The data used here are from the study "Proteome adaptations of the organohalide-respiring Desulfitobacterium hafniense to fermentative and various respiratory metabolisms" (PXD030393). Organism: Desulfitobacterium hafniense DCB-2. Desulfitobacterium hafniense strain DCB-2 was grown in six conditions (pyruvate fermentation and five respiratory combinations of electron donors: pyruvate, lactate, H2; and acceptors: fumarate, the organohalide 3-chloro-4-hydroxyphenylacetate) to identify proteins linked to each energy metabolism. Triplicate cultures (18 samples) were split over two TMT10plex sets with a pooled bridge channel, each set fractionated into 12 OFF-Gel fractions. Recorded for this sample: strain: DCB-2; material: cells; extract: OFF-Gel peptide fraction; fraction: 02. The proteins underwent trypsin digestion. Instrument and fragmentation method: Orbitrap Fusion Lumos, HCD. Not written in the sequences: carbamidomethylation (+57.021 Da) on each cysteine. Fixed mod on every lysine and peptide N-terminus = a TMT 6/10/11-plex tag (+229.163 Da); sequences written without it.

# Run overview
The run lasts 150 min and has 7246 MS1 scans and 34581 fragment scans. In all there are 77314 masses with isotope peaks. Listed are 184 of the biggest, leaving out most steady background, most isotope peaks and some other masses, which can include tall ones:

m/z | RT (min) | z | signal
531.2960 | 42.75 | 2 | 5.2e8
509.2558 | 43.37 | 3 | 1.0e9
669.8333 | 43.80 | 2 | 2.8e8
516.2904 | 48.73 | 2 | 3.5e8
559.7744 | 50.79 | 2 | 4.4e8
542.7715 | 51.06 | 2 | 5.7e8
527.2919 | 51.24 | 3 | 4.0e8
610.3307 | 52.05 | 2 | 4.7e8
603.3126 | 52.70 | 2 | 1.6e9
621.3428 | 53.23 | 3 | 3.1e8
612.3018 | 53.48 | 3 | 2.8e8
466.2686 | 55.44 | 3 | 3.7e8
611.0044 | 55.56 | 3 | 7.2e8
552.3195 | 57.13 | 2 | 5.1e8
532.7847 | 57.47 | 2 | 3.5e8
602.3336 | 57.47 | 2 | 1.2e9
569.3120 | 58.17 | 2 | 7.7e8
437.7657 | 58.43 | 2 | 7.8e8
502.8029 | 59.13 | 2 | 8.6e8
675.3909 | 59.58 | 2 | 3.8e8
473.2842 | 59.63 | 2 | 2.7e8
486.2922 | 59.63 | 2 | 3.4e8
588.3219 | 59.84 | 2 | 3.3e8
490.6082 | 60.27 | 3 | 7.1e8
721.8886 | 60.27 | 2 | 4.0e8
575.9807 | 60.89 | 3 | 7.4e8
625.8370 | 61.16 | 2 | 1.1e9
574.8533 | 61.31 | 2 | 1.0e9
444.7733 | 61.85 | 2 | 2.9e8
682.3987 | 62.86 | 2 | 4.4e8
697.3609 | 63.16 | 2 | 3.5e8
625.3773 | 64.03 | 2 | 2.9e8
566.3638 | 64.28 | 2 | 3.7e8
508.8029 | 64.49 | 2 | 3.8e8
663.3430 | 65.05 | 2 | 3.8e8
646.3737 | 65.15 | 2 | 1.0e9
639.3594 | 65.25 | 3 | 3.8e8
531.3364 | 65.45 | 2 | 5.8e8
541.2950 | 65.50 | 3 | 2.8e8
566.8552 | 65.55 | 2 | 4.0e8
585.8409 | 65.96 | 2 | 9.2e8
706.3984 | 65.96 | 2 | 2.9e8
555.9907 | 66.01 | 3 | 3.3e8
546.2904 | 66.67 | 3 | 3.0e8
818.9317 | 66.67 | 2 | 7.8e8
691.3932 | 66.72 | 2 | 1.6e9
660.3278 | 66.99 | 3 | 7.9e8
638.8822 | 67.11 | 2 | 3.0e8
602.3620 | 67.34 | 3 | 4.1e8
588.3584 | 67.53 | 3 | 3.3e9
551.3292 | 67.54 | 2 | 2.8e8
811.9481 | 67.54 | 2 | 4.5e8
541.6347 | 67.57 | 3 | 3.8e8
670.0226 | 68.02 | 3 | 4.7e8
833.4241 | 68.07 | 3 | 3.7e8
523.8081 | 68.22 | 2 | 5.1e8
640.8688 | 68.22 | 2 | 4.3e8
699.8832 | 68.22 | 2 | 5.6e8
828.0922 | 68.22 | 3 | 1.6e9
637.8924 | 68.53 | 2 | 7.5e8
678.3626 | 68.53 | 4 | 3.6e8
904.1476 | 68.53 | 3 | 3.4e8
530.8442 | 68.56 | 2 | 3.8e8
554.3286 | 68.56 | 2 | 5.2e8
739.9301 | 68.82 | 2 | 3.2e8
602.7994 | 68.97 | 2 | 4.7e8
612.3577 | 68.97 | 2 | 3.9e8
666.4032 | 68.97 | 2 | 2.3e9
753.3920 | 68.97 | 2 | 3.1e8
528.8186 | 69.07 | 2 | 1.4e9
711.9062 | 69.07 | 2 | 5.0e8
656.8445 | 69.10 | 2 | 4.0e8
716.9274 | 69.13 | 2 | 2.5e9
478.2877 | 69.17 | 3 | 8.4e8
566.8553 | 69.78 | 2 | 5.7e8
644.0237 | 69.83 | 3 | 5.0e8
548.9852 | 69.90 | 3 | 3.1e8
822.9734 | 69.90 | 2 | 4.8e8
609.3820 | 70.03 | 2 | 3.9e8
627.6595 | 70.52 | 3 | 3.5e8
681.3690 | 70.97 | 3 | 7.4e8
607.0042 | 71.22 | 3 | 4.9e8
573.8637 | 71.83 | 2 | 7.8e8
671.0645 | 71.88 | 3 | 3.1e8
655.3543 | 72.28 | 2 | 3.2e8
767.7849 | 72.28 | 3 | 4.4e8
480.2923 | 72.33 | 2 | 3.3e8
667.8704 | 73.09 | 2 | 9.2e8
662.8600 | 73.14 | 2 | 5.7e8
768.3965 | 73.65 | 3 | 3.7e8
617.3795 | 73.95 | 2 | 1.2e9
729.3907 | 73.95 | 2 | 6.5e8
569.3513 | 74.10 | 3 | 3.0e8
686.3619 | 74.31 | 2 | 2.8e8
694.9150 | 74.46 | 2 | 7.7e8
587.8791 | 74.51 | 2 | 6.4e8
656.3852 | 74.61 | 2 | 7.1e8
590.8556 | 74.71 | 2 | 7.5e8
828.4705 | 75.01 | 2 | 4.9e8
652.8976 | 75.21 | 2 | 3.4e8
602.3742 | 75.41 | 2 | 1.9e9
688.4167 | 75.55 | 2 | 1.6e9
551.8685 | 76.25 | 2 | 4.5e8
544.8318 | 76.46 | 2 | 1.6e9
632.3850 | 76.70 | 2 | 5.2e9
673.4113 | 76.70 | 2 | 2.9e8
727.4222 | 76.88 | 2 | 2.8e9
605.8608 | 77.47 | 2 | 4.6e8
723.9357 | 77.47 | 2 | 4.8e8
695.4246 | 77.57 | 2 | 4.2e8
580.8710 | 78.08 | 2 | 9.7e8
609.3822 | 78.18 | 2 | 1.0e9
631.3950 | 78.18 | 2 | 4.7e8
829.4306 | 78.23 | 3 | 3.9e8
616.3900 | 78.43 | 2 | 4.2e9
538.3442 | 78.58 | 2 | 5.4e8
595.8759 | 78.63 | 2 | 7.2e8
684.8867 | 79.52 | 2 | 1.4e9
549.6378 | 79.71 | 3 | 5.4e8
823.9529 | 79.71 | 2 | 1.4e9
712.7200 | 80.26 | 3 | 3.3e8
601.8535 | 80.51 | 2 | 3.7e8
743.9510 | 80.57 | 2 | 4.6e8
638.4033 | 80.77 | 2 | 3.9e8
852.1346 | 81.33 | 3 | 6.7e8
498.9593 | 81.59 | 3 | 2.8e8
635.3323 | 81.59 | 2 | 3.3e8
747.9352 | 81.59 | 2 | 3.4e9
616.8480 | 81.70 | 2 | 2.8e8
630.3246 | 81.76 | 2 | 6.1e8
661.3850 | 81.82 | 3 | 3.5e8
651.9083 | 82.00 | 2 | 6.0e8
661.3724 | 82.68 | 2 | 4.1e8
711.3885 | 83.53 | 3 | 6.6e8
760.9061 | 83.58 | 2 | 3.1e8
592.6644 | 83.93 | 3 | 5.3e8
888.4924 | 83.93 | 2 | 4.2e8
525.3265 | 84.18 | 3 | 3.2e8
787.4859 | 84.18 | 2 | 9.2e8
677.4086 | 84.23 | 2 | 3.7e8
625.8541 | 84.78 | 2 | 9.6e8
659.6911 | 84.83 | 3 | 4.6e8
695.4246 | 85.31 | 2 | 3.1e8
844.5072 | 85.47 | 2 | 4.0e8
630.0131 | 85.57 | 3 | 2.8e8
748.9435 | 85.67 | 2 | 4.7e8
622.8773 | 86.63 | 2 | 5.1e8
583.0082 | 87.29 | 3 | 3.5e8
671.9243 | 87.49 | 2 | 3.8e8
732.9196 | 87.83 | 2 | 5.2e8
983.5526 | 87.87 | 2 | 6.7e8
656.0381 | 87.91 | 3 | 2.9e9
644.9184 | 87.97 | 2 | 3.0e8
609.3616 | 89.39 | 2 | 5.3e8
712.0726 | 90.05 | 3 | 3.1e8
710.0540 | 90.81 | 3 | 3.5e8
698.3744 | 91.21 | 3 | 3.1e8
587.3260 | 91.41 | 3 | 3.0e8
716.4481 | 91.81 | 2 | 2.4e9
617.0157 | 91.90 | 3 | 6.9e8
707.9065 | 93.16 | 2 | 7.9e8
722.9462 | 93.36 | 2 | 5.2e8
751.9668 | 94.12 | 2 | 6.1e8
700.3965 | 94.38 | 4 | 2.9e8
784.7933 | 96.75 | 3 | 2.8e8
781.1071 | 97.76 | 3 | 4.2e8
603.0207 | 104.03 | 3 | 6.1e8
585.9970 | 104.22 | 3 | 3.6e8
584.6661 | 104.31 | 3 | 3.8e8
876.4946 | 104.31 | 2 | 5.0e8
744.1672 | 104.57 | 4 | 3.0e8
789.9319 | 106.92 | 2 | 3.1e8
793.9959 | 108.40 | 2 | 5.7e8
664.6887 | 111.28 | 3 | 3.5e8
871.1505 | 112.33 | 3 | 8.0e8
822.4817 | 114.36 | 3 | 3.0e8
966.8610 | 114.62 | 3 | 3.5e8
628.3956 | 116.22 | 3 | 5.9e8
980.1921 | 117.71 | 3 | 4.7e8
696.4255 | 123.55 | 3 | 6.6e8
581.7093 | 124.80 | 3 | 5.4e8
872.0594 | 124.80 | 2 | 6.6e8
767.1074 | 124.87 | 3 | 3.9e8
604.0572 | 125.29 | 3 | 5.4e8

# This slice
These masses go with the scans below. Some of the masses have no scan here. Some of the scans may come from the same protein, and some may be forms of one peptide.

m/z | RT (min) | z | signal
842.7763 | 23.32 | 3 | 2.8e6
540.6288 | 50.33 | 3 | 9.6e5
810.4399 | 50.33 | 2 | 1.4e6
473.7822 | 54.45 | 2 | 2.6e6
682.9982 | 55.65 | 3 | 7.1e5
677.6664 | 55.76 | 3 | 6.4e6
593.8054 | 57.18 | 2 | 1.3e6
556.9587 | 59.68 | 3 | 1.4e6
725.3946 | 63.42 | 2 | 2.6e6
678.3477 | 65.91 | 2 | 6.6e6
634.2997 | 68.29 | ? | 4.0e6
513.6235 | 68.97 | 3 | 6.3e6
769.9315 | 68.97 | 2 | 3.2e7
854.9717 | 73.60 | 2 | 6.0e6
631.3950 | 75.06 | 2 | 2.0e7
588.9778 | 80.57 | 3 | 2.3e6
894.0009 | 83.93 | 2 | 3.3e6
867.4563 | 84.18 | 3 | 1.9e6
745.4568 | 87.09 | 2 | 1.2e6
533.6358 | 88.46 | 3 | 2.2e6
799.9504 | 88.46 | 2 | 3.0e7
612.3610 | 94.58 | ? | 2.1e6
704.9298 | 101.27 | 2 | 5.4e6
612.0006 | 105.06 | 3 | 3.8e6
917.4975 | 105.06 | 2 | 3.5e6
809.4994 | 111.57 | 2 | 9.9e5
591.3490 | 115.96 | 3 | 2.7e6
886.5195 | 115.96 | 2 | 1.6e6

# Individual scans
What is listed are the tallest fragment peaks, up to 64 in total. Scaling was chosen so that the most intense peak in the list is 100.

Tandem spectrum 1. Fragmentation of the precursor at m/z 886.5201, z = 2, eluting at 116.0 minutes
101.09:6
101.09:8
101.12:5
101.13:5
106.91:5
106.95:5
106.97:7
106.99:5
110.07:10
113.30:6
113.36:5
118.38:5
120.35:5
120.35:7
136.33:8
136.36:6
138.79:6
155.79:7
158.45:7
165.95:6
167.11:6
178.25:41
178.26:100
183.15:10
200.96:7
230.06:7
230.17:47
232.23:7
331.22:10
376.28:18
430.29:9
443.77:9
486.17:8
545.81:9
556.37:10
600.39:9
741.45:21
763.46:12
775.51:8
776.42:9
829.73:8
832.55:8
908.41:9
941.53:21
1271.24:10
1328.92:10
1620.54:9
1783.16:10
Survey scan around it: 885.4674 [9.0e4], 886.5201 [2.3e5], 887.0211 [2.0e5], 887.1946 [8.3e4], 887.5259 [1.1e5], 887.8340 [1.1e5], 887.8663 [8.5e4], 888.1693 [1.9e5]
Possible sequences:
  TVVAYLEYLDK: probable
Source protein: Selenocysteine-specific elongation factor (Dhaf_4266, B8FUK1)
Peak annotations: y1 376.28; b1 331.22; b2 430.29; b4 600.39; b5 763.46; intact tag 230.17

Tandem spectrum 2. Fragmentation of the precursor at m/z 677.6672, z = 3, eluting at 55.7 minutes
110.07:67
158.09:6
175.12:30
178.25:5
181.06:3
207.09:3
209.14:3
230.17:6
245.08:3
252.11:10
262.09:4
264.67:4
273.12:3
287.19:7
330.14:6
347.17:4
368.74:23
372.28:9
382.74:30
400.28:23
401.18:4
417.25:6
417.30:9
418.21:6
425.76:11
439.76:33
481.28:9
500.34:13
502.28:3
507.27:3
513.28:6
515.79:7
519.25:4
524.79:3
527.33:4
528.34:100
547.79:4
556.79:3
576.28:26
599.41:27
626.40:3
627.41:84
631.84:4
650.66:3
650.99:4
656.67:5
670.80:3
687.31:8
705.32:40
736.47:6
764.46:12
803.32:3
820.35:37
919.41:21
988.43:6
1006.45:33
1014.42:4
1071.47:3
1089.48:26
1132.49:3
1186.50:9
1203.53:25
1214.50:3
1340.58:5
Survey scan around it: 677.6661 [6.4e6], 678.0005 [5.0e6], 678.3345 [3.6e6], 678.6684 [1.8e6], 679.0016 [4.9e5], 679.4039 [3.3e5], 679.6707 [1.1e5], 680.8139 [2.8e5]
Possible sequences:
  GIQVHNM(ox)SVDEGTAGDR: confident
Source protein: Selenocysteine-specific elongation factor (Dhaf_4266, B8FUK1)
Peak annotations: y1 175.12; y3 347.17; y4 418.21; y5 519.25; y6 576.28; y7 705.32; y8 820.35; y9 919.41; y10 1006.45; b1 287.19; b2 400.28; b3 528.34; b4 627.41; b5 764.46; b5^2 382.74; b6^2 439.76; b7^2 513.28; b8^2 556.79; y1-NH3 158.09; y2-NH3 273.12; y3-NH3 330.14; y4-NH3 401.18; y7-H2O 687.31; y8-NH3 803.32; y10-H2O 988.43; y11-CH4SO 1089.48; y12-CH4SO 1203.53; y13-CH4SO 1340.58; b8-H2O^2 547.79; a2 372.28; a3 500.34; a4 599.41; a5 736.47; int(DE) 245.08; int(HN) 252.11; int(NM(ox)) 262.09; imm. H 110.07; intact tag 230.17

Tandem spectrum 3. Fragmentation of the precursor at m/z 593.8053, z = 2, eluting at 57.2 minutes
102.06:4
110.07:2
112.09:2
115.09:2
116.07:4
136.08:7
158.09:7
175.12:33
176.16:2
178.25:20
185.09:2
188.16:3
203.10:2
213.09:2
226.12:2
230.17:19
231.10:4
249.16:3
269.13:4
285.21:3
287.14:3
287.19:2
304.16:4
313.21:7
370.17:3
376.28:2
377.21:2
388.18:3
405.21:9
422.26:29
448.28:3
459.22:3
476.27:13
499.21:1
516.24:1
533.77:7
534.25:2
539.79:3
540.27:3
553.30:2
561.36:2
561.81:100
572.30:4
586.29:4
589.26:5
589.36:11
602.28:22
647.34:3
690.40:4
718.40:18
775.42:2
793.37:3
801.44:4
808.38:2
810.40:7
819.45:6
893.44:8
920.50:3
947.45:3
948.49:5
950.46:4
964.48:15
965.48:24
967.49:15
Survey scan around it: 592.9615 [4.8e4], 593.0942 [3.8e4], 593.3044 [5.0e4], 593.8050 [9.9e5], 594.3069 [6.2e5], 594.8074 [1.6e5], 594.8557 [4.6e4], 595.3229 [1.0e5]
Possible sequences:
  M(ox)YIETER: confident
Source protein: YnaD (Dhaf_2873, B8FXH7)
Peak annotations: y1 175.12; y2 304.16; y3 405.21; y4 534.25; y5 647.34; y6 810.40; b1 377.21; b2 540.27; y1-NH3 158.09; y2-NH3 287.14; y3-NH3 388.18; y4-H2O 516.24; y6-NH3 793.37; b2-CH4SO 476.27; b3-CH4SO 589.36; b4-CH4SO 718.40; b5-CH4SO 819.45; b6-CH4SO 948.49; p-CH4SO^2 561.81; imm. E 102.06; imm. R-NH3 112.09; imm. Y 136.08; intact tag 230.17

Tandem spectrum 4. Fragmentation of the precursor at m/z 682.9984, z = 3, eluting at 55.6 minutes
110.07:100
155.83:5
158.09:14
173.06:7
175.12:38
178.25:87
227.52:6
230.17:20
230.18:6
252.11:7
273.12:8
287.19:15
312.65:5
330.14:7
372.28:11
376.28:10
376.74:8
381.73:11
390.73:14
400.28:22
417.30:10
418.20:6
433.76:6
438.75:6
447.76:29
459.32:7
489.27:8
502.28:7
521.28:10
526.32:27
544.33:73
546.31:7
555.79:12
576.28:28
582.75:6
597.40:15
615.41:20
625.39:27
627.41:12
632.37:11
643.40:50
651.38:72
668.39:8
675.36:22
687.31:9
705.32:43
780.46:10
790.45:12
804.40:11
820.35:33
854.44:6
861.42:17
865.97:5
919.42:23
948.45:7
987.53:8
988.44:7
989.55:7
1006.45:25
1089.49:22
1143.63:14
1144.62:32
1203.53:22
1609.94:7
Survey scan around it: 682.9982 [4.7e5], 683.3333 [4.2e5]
Possible sequences: none found

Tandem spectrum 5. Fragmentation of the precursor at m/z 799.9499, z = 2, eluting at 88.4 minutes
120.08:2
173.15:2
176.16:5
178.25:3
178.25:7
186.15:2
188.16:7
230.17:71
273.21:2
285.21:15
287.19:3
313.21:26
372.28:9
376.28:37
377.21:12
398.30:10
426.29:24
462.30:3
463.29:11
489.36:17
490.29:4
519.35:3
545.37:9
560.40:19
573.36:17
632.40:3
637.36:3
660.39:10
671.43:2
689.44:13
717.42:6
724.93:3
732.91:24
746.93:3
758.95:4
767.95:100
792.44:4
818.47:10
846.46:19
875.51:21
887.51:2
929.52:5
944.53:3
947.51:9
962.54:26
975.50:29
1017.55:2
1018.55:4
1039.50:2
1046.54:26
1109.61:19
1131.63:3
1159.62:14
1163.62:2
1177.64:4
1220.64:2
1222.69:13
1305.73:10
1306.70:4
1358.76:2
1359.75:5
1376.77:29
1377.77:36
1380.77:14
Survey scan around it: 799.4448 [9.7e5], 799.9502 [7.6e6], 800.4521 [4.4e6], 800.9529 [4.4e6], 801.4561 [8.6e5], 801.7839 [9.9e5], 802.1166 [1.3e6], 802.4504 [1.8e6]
Possible sequences:
  M(ox)LFSGEEALK: confident
Source protein: ABC transporter related (Dhaf_1560, B8FP85)
Peak annotations: y1 376.28; y2 489.36; y3 560.40; y4 689.44; y6 875.51; y7 962.54; y8 1109.61; y9 1222.69; b1 377.21; b2 490.29; b3 637.36; b7 1039.50; y4-H2O 671.43; y7-H2O 944.53; b2-CH4SO 426.29; b3-CH4SO 573.36; b4-CH4SO 660.39; b5-CH4SO 717.42; b6-CH4SO 846.46; b7-CH4SO 975.50; b8-CH4SO 1046.54; b9-CH4SO 1159.62; a2 462.30; p-CH4SO^2 767.95; imm. F 120.08; intact tag 230.17

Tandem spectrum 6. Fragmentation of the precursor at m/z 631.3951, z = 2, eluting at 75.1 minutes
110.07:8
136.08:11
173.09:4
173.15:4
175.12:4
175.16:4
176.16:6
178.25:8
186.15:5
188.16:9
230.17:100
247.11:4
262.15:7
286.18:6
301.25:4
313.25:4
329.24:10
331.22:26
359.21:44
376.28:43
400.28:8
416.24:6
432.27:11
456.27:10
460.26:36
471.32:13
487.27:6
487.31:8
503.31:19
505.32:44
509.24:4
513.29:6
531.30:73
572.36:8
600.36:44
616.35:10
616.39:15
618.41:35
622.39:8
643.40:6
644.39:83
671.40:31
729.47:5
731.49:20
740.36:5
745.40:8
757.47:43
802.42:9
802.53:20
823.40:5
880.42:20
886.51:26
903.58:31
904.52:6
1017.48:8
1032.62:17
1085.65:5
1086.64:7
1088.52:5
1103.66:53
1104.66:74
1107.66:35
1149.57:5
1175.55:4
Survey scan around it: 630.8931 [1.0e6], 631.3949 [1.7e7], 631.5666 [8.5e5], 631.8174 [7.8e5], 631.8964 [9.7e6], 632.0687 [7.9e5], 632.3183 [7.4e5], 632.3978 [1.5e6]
Possible sequences:
  ETALIEK: confident
Source protein: Selenocysteine-specific elongation factor (Dhaf_4266, B8FUK1)
Peak annotations: y1 376.28; y2 505.32; y3 618.41; y4 731.49; y5 802.53; y6 903.58; b1 359.21; b2 460.26; b3 531.30; b4 644.39; b5 757.47; b6 886.51; y2-H2O 487.31; b3-H2O 513.29; a1 331.22; a2 432.27; a3 503.31; a4 616.39; a5 729.47; p-H2O^2 622.39; int(TA) 173.09; int(TAL) 286.18; intact tag 230.17
Probably mixed in: VAAEAIQSGDLSAHGM(ox)SVYESR/4 at m/z 631.57, with y1 175.12; y2 262.15; b2 400.28; b3 471.32; b4 600.36; b5 671.40; y6 740.36

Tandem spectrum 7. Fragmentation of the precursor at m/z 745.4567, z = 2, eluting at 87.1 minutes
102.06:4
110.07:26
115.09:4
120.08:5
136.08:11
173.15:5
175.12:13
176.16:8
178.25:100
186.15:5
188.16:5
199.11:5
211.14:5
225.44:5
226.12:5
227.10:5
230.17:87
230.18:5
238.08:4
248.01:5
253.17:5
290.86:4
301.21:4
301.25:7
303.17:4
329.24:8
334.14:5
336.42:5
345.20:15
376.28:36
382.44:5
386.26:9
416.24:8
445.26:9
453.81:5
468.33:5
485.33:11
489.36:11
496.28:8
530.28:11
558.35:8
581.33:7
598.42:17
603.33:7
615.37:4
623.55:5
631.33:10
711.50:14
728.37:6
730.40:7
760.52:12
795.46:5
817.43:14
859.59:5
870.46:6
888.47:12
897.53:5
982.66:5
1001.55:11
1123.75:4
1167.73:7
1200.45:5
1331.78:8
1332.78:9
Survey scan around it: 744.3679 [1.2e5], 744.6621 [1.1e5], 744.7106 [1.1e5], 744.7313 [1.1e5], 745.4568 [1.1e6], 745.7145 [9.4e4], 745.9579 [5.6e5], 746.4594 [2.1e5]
Possible sequences:
  DANTVSALIK: confident
Source protein: Prokaryotic membrane lipoprotein lipid attachment site profile (Dhaf_0273, B8G0S2)
Peak annotations: y1 376.28; y2 489.36; y5 760.52; y6 859.59; b1 345.20; b2 416.24; b3 530.28; b4 631.33; b5 730.40; b6 817.43; b7 888.47; b8 1001.55; b7-H2O 870.46; a4 603.33; intact tag 230.17

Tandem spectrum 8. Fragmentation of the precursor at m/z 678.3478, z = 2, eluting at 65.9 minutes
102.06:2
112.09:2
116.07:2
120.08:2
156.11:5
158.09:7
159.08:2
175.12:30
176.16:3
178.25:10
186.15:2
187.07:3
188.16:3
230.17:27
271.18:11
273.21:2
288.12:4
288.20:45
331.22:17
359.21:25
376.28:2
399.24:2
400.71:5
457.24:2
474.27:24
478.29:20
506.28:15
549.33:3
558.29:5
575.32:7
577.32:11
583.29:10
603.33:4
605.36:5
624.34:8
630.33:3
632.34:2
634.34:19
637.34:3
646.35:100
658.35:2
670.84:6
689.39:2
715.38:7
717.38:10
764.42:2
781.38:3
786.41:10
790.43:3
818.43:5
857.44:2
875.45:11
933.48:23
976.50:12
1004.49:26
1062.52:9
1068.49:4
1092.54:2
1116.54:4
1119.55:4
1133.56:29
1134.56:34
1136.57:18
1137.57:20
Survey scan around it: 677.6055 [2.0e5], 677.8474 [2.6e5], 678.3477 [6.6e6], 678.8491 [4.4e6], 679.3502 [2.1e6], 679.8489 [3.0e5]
Possible sequences:
  EFAGM(ox)TGEIR: confident
Source protein: ABC transporter related (Dhaf_2849, B8FXF3)
Peak annotations: y1 175.12; y2 288.20; y4 474.27; y5 575.32; b1 359.21; b2 506.28; b3 577.32; b4 634.34; b5 781.38; b8 1068.49; y1-NH3 158.09; y2-NH3 271.18; y3-H2O 399.24; y4-NH3 457.24; y5-NH3 558.29; y6-CH4SO 658.35; y7-CH4SO 715.38; y8-CH4SO 786.41; y9-CH4SO 933.48; b5-CH4SO 717.38; b6-CH4SO 818.43; b7-CH4SO 875.45; b8-CH4SO 1004.49; a1 331.22; a2 478.29; a3 549.33; p-CH4SO^2 646.35; int(TGE) 288.12; imm. E 102.06; imm. R-NH3 112.09; imm. F 120.08; intact tag 230.17

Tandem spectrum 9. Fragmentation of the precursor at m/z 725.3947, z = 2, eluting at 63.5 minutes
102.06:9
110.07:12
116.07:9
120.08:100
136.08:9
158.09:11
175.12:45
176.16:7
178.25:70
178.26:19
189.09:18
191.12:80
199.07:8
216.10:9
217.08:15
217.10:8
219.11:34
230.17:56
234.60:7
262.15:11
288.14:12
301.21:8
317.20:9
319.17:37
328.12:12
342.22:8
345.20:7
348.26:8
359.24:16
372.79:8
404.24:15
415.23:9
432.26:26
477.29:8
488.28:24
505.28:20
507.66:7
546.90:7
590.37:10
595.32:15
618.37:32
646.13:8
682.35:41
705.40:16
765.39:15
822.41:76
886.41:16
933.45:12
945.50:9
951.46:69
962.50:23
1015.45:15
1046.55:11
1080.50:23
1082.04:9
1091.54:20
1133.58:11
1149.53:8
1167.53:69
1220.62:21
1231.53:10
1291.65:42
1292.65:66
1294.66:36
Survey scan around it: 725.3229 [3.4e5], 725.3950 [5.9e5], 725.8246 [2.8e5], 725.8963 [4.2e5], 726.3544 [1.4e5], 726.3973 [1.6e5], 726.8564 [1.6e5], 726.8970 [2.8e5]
Possible sequences:
  SSTLSQEEALR: confident
Source protein: Prokaryotic membrane lipoprotein lipid attachment site profile (Dhaf_0273, B8G0S2)
Peak annotations: y1 175.12; y3 359.24; y4 488.28; y8 945.50; y9 1046.55; y10 1133.58; b1 317.20; b2 404.24; b3 505.28; b4 618.37; b5 705.40; b7 962.50; b8 1091.54; y1-NH3 158.09; y3-NH3 342.22; a3 477.29; a4 590.37; imm. E 102.06; intact tag 230.17

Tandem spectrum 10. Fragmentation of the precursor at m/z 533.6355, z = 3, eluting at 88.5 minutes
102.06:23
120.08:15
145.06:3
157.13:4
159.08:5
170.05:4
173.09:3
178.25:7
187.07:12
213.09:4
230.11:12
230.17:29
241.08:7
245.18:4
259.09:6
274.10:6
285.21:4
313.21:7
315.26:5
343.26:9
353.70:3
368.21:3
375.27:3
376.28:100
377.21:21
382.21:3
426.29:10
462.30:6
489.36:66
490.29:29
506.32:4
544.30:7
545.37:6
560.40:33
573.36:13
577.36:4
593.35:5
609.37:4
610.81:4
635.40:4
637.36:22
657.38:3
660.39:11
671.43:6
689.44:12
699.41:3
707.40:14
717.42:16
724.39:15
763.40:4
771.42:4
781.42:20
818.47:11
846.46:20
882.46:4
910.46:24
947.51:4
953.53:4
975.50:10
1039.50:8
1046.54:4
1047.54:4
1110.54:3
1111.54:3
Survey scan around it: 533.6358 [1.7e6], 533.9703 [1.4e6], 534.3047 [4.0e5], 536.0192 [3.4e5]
Same neutral mass as scan 5, in a different charge state and at about the same time. Shared peaks include that scan's b1, b2, b3, b7, y1, y2, y3 and y4.
Possible sequences:
  M(ox)LFSGEEALK: confident
Source protein: ABC transporter related (Dhaf_1560, B8FP85)
Peak annotations: y1 376.28; y2 489.36; y2^2 245.18; y3 560.40; y4 689.44; b1 377.21; b2 490.29; b3 637.36; b4 724.39; b5 781.42; b6 910.46; b7 1039.50; b8 1110.54; y4-H2O 671.43; b2-CH4SO 426.29; b3-CH4SO 573.36; b4-CH4SO 660.39; b5-CH4SO 717.42; b5-H2O 763.40; b6-CH4SO 846.46; b7-CH4SO 975.50; b8-CH4SO 1046.54; a2 462.30; a3 609.37; a6 882.46; int(SG) 145.06; int(GE-CO) 159.08; int(GE) 187.07; int(EE-H2O) 241.08; int(EE) 259.09; int(SGE) 274.10; imm. E 102.06; imm. F 120.08; intact tag 230.17; b8-CH4SO 13C 1047.54; b8 13C 1111.54

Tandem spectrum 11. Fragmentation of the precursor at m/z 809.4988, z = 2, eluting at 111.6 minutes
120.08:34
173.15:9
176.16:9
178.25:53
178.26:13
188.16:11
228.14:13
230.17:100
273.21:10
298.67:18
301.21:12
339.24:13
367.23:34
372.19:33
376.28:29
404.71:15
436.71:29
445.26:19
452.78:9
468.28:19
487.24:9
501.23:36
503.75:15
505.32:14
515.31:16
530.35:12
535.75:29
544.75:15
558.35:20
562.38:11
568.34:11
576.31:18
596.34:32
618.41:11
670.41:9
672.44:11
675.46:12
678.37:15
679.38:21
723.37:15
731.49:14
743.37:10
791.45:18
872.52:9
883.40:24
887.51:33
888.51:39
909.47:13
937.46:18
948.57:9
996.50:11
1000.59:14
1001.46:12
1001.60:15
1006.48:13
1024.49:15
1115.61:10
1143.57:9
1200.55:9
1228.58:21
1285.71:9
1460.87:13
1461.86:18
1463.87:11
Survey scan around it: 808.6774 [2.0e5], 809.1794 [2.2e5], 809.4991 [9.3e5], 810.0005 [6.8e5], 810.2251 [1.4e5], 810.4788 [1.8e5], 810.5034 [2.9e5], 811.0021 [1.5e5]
Possible sequences:
  AGSLLTDIIEK: probable
Source protein: Cobalamin B12-binding domain protein (Dhaf_1835, B8FQI7)
Peak annotations: y1 376.28; y2 505.32; y3 618.41; y4 731.49; b1 301.21; b3 445.26; b4 558.35; b7 887.51; b8 1000.59; a1 273.21; a4 530.35; intact tag 230.17; b8 13C 1001.60

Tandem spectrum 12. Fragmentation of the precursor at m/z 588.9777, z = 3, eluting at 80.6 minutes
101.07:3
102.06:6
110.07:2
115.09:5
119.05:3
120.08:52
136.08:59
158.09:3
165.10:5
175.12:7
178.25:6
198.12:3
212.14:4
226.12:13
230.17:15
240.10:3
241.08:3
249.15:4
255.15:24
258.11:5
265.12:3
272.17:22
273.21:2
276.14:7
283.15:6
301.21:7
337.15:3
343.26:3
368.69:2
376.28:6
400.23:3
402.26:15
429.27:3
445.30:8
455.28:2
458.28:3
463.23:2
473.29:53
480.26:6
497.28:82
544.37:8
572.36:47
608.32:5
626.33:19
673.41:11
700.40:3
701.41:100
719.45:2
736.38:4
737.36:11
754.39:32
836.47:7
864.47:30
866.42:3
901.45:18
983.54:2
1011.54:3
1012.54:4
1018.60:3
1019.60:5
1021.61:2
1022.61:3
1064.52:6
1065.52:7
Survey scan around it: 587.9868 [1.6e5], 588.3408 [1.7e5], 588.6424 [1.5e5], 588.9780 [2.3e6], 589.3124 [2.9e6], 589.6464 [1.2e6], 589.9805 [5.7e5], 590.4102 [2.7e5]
Possible sequences:
  ATAVEYFQEPQPR: confident
Source protein: Radical SAM domain protein (Dhaf_4724, B8FYW7)
Peak annotations: y1 175.12; y2 272.17; y3 400.23; y4 497.28; y4^2 249.15; y5 626.33; y6 754.39; y7 901.45; y8 1064.52; b1 301.21; b2 402.26; b3 473.29; b4 572.36; b5 701.41; b6 864.47; b7 1011.54; y1-NH3 158.09; y2-NH3 255.15; y4-NH3 480.26; y5-H2O 608.32; y6-H2O 736.38; y6-NH3 737.36; y6-H2O^2 368.69; b3-H2O 455.28; a1 273.21; a3 445.30; a4 544.37; a5 673.41; a6 836.47; a7 983.54; int(PQ-CO) 198.12; int(PQ) 226.12; int(QE-H2O) 240.10; int(QE) 258.11; int(FQ) 276.14; imm. Q 101.07; imm. E 102.06; imm. F 120.08; imm. Y 136.08; intact tag 230.17; b7 13C 1012.54; y8 13C 1065.52

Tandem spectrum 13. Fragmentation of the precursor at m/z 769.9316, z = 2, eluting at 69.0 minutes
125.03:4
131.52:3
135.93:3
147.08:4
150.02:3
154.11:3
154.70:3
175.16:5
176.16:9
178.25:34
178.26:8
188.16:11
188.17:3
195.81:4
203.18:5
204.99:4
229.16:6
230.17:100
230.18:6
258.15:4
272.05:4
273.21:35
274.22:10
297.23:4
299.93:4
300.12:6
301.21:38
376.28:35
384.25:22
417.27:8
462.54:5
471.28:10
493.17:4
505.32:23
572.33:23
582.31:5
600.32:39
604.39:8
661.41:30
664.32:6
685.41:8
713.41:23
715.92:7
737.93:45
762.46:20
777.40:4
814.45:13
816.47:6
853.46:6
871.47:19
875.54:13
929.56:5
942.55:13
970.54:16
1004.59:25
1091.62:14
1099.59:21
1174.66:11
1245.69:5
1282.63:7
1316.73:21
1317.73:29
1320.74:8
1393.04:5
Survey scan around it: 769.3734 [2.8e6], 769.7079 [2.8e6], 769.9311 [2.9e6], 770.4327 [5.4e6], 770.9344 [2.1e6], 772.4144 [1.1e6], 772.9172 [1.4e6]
Possible sequences:
  AM(ox)SELTGVEK: confident
Source protein: ABC transporter related (Dhaf_1560, B8FP85)
Peak annotations: y1 376.28; y2 505.32; y3 604.39; y4 661.41; y5 762.46; y6 875.54; y7 1004.59; y8 1091.62; b1 301.21; b4 664.32; b5 777.40; y9-CH4SO 1174.66; b2-CH4SO 384.25; b3-CH4SO 471.28; b4-CH4SO 600.32; b5-CH4SO 713.41; b6-CH4SO 814.45; b7-CH4SO 871.47; b8-CH4SO 970.54; b9-CH4SO 1099.59; a1 273.21; p-CH4SO^2 737.93; int(TGV) 258.15; intact tag 230.17

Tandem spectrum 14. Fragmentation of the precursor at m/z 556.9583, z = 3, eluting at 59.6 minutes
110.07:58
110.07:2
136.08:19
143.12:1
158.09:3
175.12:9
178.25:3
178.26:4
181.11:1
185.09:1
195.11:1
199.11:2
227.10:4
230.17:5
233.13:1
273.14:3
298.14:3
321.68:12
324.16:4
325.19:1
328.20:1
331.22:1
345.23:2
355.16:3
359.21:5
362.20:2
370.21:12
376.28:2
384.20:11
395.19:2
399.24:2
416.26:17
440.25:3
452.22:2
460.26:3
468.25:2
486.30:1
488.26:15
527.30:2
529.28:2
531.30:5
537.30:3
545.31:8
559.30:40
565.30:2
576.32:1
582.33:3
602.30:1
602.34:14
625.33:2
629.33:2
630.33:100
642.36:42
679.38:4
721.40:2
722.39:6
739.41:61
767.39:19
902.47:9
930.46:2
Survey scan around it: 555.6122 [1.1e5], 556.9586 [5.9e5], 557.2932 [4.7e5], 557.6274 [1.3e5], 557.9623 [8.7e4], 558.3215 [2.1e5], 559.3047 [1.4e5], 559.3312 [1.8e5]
Possible sequences:
  EEAAHYPPEAGIR: confident
Source protein: Radical SAM domain protein (Dhaf_4724, B8FYW7)
Peak annotations: y1 175.12; y3 345.23; y4 416.26; y5 545.31; y6 642.36; y6^2 321.68; y7 739.41; y7^2 370.21; y8 902.47; b1 359.21; b2 488.26; b3 559.30; b4 630.33; b5 767.39; b5^2 384.20; b6 930.46; y1-NH3 158.09; y3-NH3 328.20; y4-NH3 399.24; y5-H2O 527.30; y6-NH3 625.33; y7-H2O 721.40; y7-NH3 722.39; a1 331.22; a2 460.26; a3 531.30; a4 602.34; int(PP) 195.11; int(PE-CO) 199.11; int(PE) 227.10; int(PEA) 298.14; int(PPE) 324.16; int(PEAG) 355.16; int(PPEA) 395.19; int(PPEAG) 452.22; int(PEAGI) 468.25; int(PPEAGI) 565.30; imm. H 110.07; imm. Y 136.08; intact tag 230.17

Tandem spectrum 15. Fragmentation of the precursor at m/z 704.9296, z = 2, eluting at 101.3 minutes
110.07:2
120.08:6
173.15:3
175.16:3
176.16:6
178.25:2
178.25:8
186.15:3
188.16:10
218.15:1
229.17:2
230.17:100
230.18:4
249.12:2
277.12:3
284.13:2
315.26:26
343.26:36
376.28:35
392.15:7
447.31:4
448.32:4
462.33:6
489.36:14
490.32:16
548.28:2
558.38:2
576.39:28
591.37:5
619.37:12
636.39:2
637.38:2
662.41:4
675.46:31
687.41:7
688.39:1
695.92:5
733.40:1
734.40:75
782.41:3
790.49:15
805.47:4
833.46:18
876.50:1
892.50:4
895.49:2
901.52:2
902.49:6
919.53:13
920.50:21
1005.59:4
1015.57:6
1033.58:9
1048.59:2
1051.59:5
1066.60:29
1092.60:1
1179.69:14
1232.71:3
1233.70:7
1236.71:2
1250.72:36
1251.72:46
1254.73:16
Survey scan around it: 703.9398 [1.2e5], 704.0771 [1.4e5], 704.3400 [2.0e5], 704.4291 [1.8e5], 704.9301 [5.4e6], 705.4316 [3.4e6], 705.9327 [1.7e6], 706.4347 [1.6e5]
Possible sequences:
  LFEDVSLK: confident
Source protein: ABC transporter related (Dhaf_1560, B8FP85)
Peak annotations: y1 376.28; y2 489.36; y3 576.39; y4 675.46; y5 790.49; y6 919.53; y7 1066.60; b1 343.26; b2 490.32; b3 619.37; b4 734.40; b5 833.46; b6 920.50; b7 1033.58; y3-H2O 558.38; y6-H2O 901.52; y7-H2O 1048.59; b6-H2O 902.49; b7-H2O 1015.57; a1 315.26; a2 462.33; a3 591.37; a5 805.47; a6 892.50; a7 1005.59; p-H2O^2 695.92; int(FE-CO) 249.12; int(FE) 277.12; int(FED) 392.15; imm. F 120.08; intact tag 230.17

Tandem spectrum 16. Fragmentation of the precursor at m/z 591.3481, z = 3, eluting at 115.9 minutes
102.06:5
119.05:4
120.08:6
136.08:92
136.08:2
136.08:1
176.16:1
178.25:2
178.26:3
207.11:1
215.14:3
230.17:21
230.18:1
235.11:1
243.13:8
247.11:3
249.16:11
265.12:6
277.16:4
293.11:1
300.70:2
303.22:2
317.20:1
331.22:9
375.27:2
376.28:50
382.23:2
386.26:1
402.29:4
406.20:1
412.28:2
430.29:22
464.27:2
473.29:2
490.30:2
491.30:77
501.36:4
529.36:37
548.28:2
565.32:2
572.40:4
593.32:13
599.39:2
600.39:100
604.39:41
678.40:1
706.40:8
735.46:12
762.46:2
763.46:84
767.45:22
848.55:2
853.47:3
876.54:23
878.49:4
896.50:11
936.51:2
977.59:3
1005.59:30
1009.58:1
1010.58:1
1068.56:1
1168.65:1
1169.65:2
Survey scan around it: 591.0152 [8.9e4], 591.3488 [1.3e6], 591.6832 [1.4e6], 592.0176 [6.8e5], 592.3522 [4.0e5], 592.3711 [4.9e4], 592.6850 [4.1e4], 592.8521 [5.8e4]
The same neutral mass as scan 1, in a different charge state and at about the same time. Recurring here: scan 1's b1, b2, b4, b5 and y1.
Possible sequences:
  TVVAYLEYLDK: confident
Source protein: Selenocysteine-specific elongation factor (Dhaf_4266, B8FUK1)
Peak annotations: y1 376.28; y2 491.30; y3 604.39; y4 767.45; y5 896.50; y6 1009.58; b1 331.22; b2 430.29; b3 529.36; b4 600.39; b5 763.46; b6 876.54; b7 1005.59; b8 1168.65; y2-H2O 473.29; y5-H2O 878.49; b2-H2O 412.28; a1 303.22; a2 402.29; a3 501.36; a4 572.40; a5 735.46; a6 848.55; a7 977.59; int(AY-CO) 207.11; int(LE-CO) 215.14; int(AY) 235.11; int(LE) 243.13; int(YL-CO) 249.16; int(EY-CO) 265.12; int(YL) 277.16; int(EY) 293.11; int(YLE) 406.20; imm. E 102.06; imm. Y 136.08; intact tag 230.17; y6 13C 1010.58

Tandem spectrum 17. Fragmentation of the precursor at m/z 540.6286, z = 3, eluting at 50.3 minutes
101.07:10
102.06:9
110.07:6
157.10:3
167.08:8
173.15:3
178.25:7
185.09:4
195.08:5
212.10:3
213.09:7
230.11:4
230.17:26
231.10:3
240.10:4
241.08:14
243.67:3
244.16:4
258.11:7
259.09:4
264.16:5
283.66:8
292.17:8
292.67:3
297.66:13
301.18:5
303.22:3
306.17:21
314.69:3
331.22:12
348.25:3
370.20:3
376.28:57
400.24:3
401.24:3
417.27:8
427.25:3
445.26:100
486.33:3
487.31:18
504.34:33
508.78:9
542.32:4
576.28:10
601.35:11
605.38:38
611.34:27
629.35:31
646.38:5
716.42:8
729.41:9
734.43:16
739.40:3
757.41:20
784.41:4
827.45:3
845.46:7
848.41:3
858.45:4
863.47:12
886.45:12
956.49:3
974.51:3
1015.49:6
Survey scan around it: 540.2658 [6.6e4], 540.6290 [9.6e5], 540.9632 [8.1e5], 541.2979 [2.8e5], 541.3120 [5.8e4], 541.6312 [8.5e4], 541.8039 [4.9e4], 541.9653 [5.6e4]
Possible sequences:
  TNPSQEETQK: confident
Source protein: Cobalamin B12-binding domain protein (Dhaf_1835, B8FQI7)
Peak annotations: y1 376.28; y2 504.34; y3 605.38; y4 734.43; y5 863.47; b1 331.22; b2 445.26; b3 542.32; b4 629.35; b5 757.41; b6 886.45; b7 1015.49; y2-H2O 486.33; y2-NH3 487.31; y2-NH3^2 244.16; y4-H2O 716.42; y5-H2O 845.46; y6-NH3 974.51; b2-H2O 427.25; b4-H2O 611.34; b5-H2O 739.40; a1 303.22; a2 417.27; a4 601.35; a5 729.41; a6 858.45; int(PS-CO) 157.10; int(PS-H2O) 167.08; int(PS) 185.09; int(NP) 212.10; int(ET-H2O) 213.09; int(TQ) 230.11; int(ET) 231.10; int(QE-H2O) 240.10; int(EE-H2O) 241.08; int(QE) 258.11; int(EE) 259.09; imm. Q 101.07; imm. E 102.06; intact tag 230.17

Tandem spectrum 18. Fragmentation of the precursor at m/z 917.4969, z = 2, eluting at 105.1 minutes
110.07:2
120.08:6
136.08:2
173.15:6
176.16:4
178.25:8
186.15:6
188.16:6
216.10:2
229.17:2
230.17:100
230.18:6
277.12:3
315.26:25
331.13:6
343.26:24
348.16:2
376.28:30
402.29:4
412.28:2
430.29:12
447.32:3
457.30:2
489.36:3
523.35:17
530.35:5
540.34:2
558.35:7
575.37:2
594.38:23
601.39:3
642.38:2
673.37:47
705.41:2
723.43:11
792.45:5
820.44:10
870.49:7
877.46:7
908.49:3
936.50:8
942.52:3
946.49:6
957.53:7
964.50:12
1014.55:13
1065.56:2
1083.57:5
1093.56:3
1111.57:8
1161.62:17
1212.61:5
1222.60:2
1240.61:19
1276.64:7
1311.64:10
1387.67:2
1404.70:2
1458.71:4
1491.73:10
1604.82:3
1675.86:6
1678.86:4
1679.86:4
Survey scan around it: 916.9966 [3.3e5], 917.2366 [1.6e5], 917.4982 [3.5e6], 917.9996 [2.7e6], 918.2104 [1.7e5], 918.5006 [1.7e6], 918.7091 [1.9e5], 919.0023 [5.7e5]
Possible sequences:
  ISQDFGSFEAFK: confident
Source protein: Superoxide dismutase (Dhaf_1236, B8G178)
Peak annotations: y1 376.28; y2 523.35; y3 594.38; y4 723.43; y5 870.49; y6 957.53; y7 1014.55; y8 1161.62; y9 1276.64; y10 1404.70; y11 1491.73; b1 343.26; b2 430.29; b3 558.35; b4 673.37; b5 820.44; b6 877.46; b7 964.50; b8 1111.57; b9 1240.61; b10 1311.64; b11 1458.71; y4-H2O 705.41; y10-NH3 1387.67; b2-H2O 412.28; b3-H2O 540.34; b7-H2O 946.49; b8-H2O 1093.56; b9-H2O 1222.60; a1 315.26; a2 402.29; a3 530.35; a5 792.45; a7 936.50; a8 1083.57; a9 1212.61; p-H2O^2 908.49; int(SQ) 216.10; int(FE) 277.12; int(SQD) 331.13; int(FEA) 348.16; imm. F 120.08; intact tag 230.17

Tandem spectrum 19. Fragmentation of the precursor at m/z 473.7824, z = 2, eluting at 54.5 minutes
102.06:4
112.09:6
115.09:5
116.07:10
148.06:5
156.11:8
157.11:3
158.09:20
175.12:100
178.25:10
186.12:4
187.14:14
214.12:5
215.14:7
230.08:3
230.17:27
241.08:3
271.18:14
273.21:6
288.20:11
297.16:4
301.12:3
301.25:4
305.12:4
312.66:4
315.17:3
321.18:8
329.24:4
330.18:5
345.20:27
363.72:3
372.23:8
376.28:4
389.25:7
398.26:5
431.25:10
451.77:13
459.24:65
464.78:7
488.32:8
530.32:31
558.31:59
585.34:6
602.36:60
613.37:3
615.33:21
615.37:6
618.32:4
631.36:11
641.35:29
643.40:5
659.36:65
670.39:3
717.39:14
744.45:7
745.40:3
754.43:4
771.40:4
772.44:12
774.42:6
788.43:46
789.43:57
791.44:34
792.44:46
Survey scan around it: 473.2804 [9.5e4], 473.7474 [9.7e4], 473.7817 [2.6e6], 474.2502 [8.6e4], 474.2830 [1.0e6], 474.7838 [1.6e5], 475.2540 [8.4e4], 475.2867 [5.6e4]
Possible sequences: none found

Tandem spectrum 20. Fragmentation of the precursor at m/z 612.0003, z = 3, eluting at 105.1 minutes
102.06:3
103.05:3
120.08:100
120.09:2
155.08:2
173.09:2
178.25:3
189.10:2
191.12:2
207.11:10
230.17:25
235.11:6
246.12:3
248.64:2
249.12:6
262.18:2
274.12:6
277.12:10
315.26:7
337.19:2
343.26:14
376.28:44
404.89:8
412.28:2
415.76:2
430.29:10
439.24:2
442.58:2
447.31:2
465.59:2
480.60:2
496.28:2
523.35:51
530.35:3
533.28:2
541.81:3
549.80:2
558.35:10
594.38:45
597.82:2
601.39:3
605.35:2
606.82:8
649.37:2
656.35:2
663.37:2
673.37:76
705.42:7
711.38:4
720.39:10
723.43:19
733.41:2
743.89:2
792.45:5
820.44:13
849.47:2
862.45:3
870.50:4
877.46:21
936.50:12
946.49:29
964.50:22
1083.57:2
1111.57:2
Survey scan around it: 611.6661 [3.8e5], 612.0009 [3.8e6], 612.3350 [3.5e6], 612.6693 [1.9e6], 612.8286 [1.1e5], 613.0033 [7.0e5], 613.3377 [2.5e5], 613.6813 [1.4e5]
The same neutral mass as scan 18, at another charge and at about the same time. Shared peaks include that scan's b6, b7, b8, y1, y2, y3, y4 and y5.
Possible sequences:
  ISQDFGSFEAFK: confident
Source protein: Superoxide dismutase (Dhaf_1236, B8G178)
Peak annotations: y1 376.28; y2 523.35; y2^2 262.18; y3 594.38; y4 723.43; y5 870.50; b1 343.26; b2 430.29; b3 558.35; b4 673.37; b5 820.44; b6 877.46; b7 964.50; b8 1111.57; y4-H2O 705.42; b2-H2O 412.28; b4-NH3 656.35; b7-H2O 946.49; a1 315.26; a3 530.35; a5 792.45; a6 849.47; a7 936.50; a8 1083.57; int(SF-CO) 207.11; int(SF) 235.11; int(FE-CO) 249.12; int(FE) 277.12; imm. E 102.06; imm. F 120.08; intact tag 230.17

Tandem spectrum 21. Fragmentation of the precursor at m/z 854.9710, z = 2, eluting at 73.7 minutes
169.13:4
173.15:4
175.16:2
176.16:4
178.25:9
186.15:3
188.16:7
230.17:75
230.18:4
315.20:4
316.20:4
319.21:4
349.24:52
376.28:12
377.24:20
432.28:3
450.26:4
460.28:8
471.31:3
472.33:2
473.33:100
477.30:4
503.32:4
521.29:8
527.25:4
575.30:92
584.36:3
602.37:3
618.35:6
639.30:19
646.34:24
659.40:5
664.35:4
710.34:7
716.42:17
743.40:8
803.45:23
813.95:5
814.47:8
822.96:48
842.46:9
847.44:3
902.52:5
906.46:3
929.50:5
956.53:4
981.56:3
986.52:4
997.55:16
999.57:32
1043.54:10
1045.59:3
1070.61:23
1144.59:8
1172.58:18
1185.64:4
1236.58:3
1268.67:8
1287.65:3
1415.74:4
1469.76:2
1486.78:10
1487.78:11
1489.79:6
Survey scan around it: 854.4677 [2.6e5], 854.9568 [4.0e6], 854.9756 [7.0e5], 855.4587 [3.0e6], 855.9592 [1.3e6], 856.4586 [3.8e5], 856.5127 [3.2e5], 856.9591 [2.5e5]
Possible sequences:
  GYVDGLNNAEAK: probable
Source protein: Superoxide dismutase (Dhaf_1236, B8G178)
Peak annotations: y1 376.28; y8 1045.59; b2 450.26; b4 664.35; b4-H2O 646.34; intact tag 230.17
Probably mixed in: FM(ox)DAPVSGGEPK/2 at m/z 854.96, with y2 473.33; y3 602.37; b3 639.30; y4 659.40; b4 710.34; y5 716.42; y6 803.45; y7 902.52; b6 906.46; y8 999.57; y9 1070.61; y10 1185.64; b10 1236.58

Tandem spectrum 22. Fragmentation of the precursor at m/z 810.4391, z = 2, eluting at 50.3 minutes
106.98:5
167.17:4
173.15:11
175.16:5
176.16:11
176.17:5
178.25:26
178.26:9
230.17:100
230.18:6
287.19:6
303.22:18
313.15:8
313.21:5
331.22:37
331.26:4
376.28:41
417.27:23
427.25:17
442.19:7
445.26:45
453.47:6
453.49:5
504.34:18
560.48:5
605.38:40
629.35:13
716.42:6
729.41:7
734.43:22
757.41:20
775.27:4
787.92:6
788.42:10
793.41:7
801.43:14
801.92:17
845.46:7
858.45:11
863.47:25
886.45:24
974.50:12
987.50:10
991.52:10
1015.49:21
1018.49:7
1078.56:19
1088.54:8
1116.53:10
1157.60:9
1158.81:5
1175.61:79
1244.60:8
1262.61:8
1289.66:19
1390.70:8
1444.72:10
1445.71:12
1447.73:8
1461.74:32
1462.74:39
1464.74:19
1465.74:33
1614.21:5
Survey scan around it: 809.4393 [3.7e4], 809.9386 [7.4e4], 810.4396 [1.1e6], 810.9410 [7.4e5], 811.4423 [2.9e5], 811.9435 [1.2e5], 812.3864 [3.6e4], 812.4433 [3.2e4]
The same neutral mass as scan 17, at another charge and at about the same time. Recurring here: that scan's b5, b6, b7, y1, y2, y3, y4 and y5.
Possible sequences:
  TNPSQEETQK: confident
Source protein: Cobalamin B12-binding domain protein (Dhaf_1835, B8FQI7)
Peak annotations: y1 376.28; y2 504.34; y3 605.38; y4 734.43; y5 863.47; y6 991.52; y7 1078.56; y8 1175.61; y9 1289.66; b1 331.22; b2 445.26; b4 629.35; b5 757.41; b6 886.45; b7 1015.49; b8 1116.53; b9 1244.60; y4-H2O 716.42; y5-H2O 845.46; y6-NH3 974.50; y8-H2O 1157.60; b2-H2O 427.25; a1 303.22; a2 417.27; a5 729.41; a6 858.45; a7 987.50; a8 1088.54; p-H2O^2 801.43; p-NH3^2 801.92; int(PSQ) 313.15; int(PSQE) 442.19; intact tag 230.17

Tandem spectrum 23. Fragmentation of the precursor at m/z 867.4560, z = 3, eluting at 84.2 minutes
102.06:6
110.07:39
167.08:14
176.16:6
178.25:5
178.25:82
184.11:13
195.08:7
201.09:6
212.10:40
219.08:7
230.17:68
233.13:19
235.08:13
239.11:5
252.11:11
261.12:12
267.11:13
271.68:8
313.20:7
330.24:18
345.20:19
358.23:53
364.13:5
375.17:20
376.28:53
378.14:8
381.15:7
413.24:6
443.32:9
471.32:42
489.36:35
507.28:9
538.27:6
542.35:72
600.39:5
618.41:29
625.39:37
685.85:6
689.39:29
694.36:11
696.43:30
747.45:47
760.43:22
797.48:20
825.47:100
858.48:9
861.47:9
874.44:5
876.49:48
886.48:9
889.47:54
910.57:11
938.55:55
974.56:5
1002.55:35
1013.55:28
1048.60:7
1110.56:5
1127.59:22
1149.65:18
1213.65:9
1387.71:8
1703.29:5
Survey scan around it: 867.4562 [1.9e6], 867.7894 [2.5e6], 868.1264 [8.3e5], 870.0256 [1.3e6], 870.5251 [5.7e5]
Possible sequences:
  QLAM(ox)AELPNPYNHEEELK: confident
Source protein: Radical SAM domain protein (Dhaf_4724, B8FYW7)
Peak annotations: y1 376.28; y2 489.36; y3 618.41; y4 747.45; y5 876.49; y6 1013.55; y6^2 507.28; y7 1127.59; y9 1387.71; y9^2 694.36; b1 358.23; b2 471.32; b3 542.35; b4 689.39; b5 760.43; b6 889.47; b7 1002.55; b9 1213.65; y3-H2O 600.39; y5-H2O 858.48; y7-NH3 1110.56; y9-NH3^2 685.85; b4-CH4SO 625.39; b5-CH4SO 696.43; b6-CH4SO 825.47; b7-CH4SO 938.55; b9-CH4SO 1149.65; a1 330.24; a2 443.32; a6 861.47; a7 974.56; int(PN-CO) 184.11; int(AE) 201.09; int(PN) 212.10; int(AM(ox)) 219.08; int(PY-CO) 233.13; int(HE-CO) 239.11; int(NH) 252.11; int(PY) 261.12; int(HE) 267.11; int(NPY) 375.17; int(NHE) 381.15; imm. E 102.06; imm. H 110.07; intact tag 230.17

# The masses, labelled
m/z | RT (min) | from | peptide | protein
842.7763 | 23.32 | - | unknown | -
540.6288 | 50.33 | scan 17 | TNPSQEETQK | Cobalamin B12-binding domain protein (B8FQI7)
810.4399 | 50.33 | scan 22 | TNPSQEETQK | Cobalamin B12-binding domain protein (B8FQI7)
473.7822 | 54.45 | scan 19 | unknown | -
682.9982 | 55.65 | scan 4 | unknown | -
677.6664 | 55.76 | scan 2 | GIQVHNM(ox)SVDEGTAGDR | Selenocysteine-specific elongation factor (B8FUK1)
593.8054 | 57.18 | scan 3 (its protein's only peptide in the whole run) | M(ox)YIETER | YnaD (B8FXH7) (rests on one peptide)
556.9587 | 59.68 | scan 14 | EEAAHYPPEAGIR | Radical SAM domain protein (B8FYW7)
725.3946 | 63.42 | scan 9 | SSTLSQEEALR | Prokaryotic membrane lipoprotein lipid attachment site profile (B8G0S2)
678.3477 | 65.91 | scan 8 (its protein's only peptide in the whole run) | EFAGM(ox)TGEIR | ABC transporter related (B8FXF3) (rests on one peptide)
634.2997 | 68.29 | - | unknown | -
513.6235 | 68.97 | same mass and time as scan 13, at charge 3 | AM(ox)SELTGVEK | ABC transporter related (B8FP85)
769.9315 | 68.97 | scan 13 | AM(ox)SELTGVEK | ABC transporter related (B8FP85)
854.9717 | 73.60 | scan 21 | GYVDGLNNAEAK | Superoxide dismutase (B8G178)
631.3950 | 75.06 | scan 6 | ETALIEK | Selenocysteine-specific elongation factor (B8FUK1)
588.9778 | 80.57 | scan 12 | ATAVEYFQEPQPR | Radical SAM domain protein (B8FYW7)
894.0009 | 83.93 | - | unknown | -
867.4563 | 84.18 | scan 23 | QLAM(ox)AELPNPYNHEEELK | Radical SAM domain protein (B8FYW7)
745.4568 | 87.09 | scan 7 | DANTVSALIK | Prokaryotic membrane lipoprotein lipid attachment site profile (B8G0S2)
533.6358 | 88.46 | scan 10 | M(ox)LFSGEEALK | ABC transporter related (B8FP85)
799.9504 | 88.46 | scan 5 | M(ox)LFSGEEALK | ABC transporter related (B8FP85)
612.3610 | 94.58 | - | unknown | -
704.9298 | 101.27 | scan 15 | LFEDVSLK | ABC transporter related (B8FP85)
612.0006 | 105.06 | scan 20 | ISQDFGSFEAFK | Superoxide dismutase (B8G178)
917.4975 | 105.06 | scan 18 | ISQDFGSFEAFK | Superoxide dismutase (B8G178)
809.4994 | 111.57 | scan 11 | AGSLLTDIIEK | Cobalamin B12-binding domain protein (B8FQI7)
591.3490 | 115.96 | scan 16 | TVVAYLEYLDK | Selenocysteine-specific elongation factor (B8FUK1)
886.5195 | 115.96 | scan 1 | TVVAYLEYLDK | Selenocysteine-specific elongation factor (B8FUK1)

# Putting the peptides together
- Scans 1, 2, 6 and 16: 3 peptides of Selenocysteine-specific elongation factor (Dhaf_4266, B8FUK1). These scans cover residues 225-241, 516-522 and 607-617 of its 634 residues.
- Scans 5, 10, 13 and 15: 3 peptides of ABC transporter related (Dhaf_1560, B8FP85). These scans cover residues 40-47, 176-185 and 449-458 of its 554 residues.
- Scans 7 and 9: 2 peptides of Prokaryotic membrane lipoprotein lipid attachment site profile (Dhaf_0273, B8G0S2). These scans cover residues 37-47 and 289-298 of its 301 residues.
- Scans 11, 17 and 22: 2 peptides of Cobalamin B12-binding domain protein (Dhaf_1835, B8FQI7). These scans cover residues 29-38 and 67-77 of its 212 residues.
- Scans 12, 14 and 23: 3 peptides of Radical SAM domain protein (Dhaf_4724, B8FYW7). These scans cover residues 156-173, 246-258 and 544-556 of its 581 residues.
- Scans 18, 20 and 21: 2 peptides of Superoxide dismutase (Dhaf_1236, B8G178). These scans cover residues 34-45 and 98-109 of its 198 residues.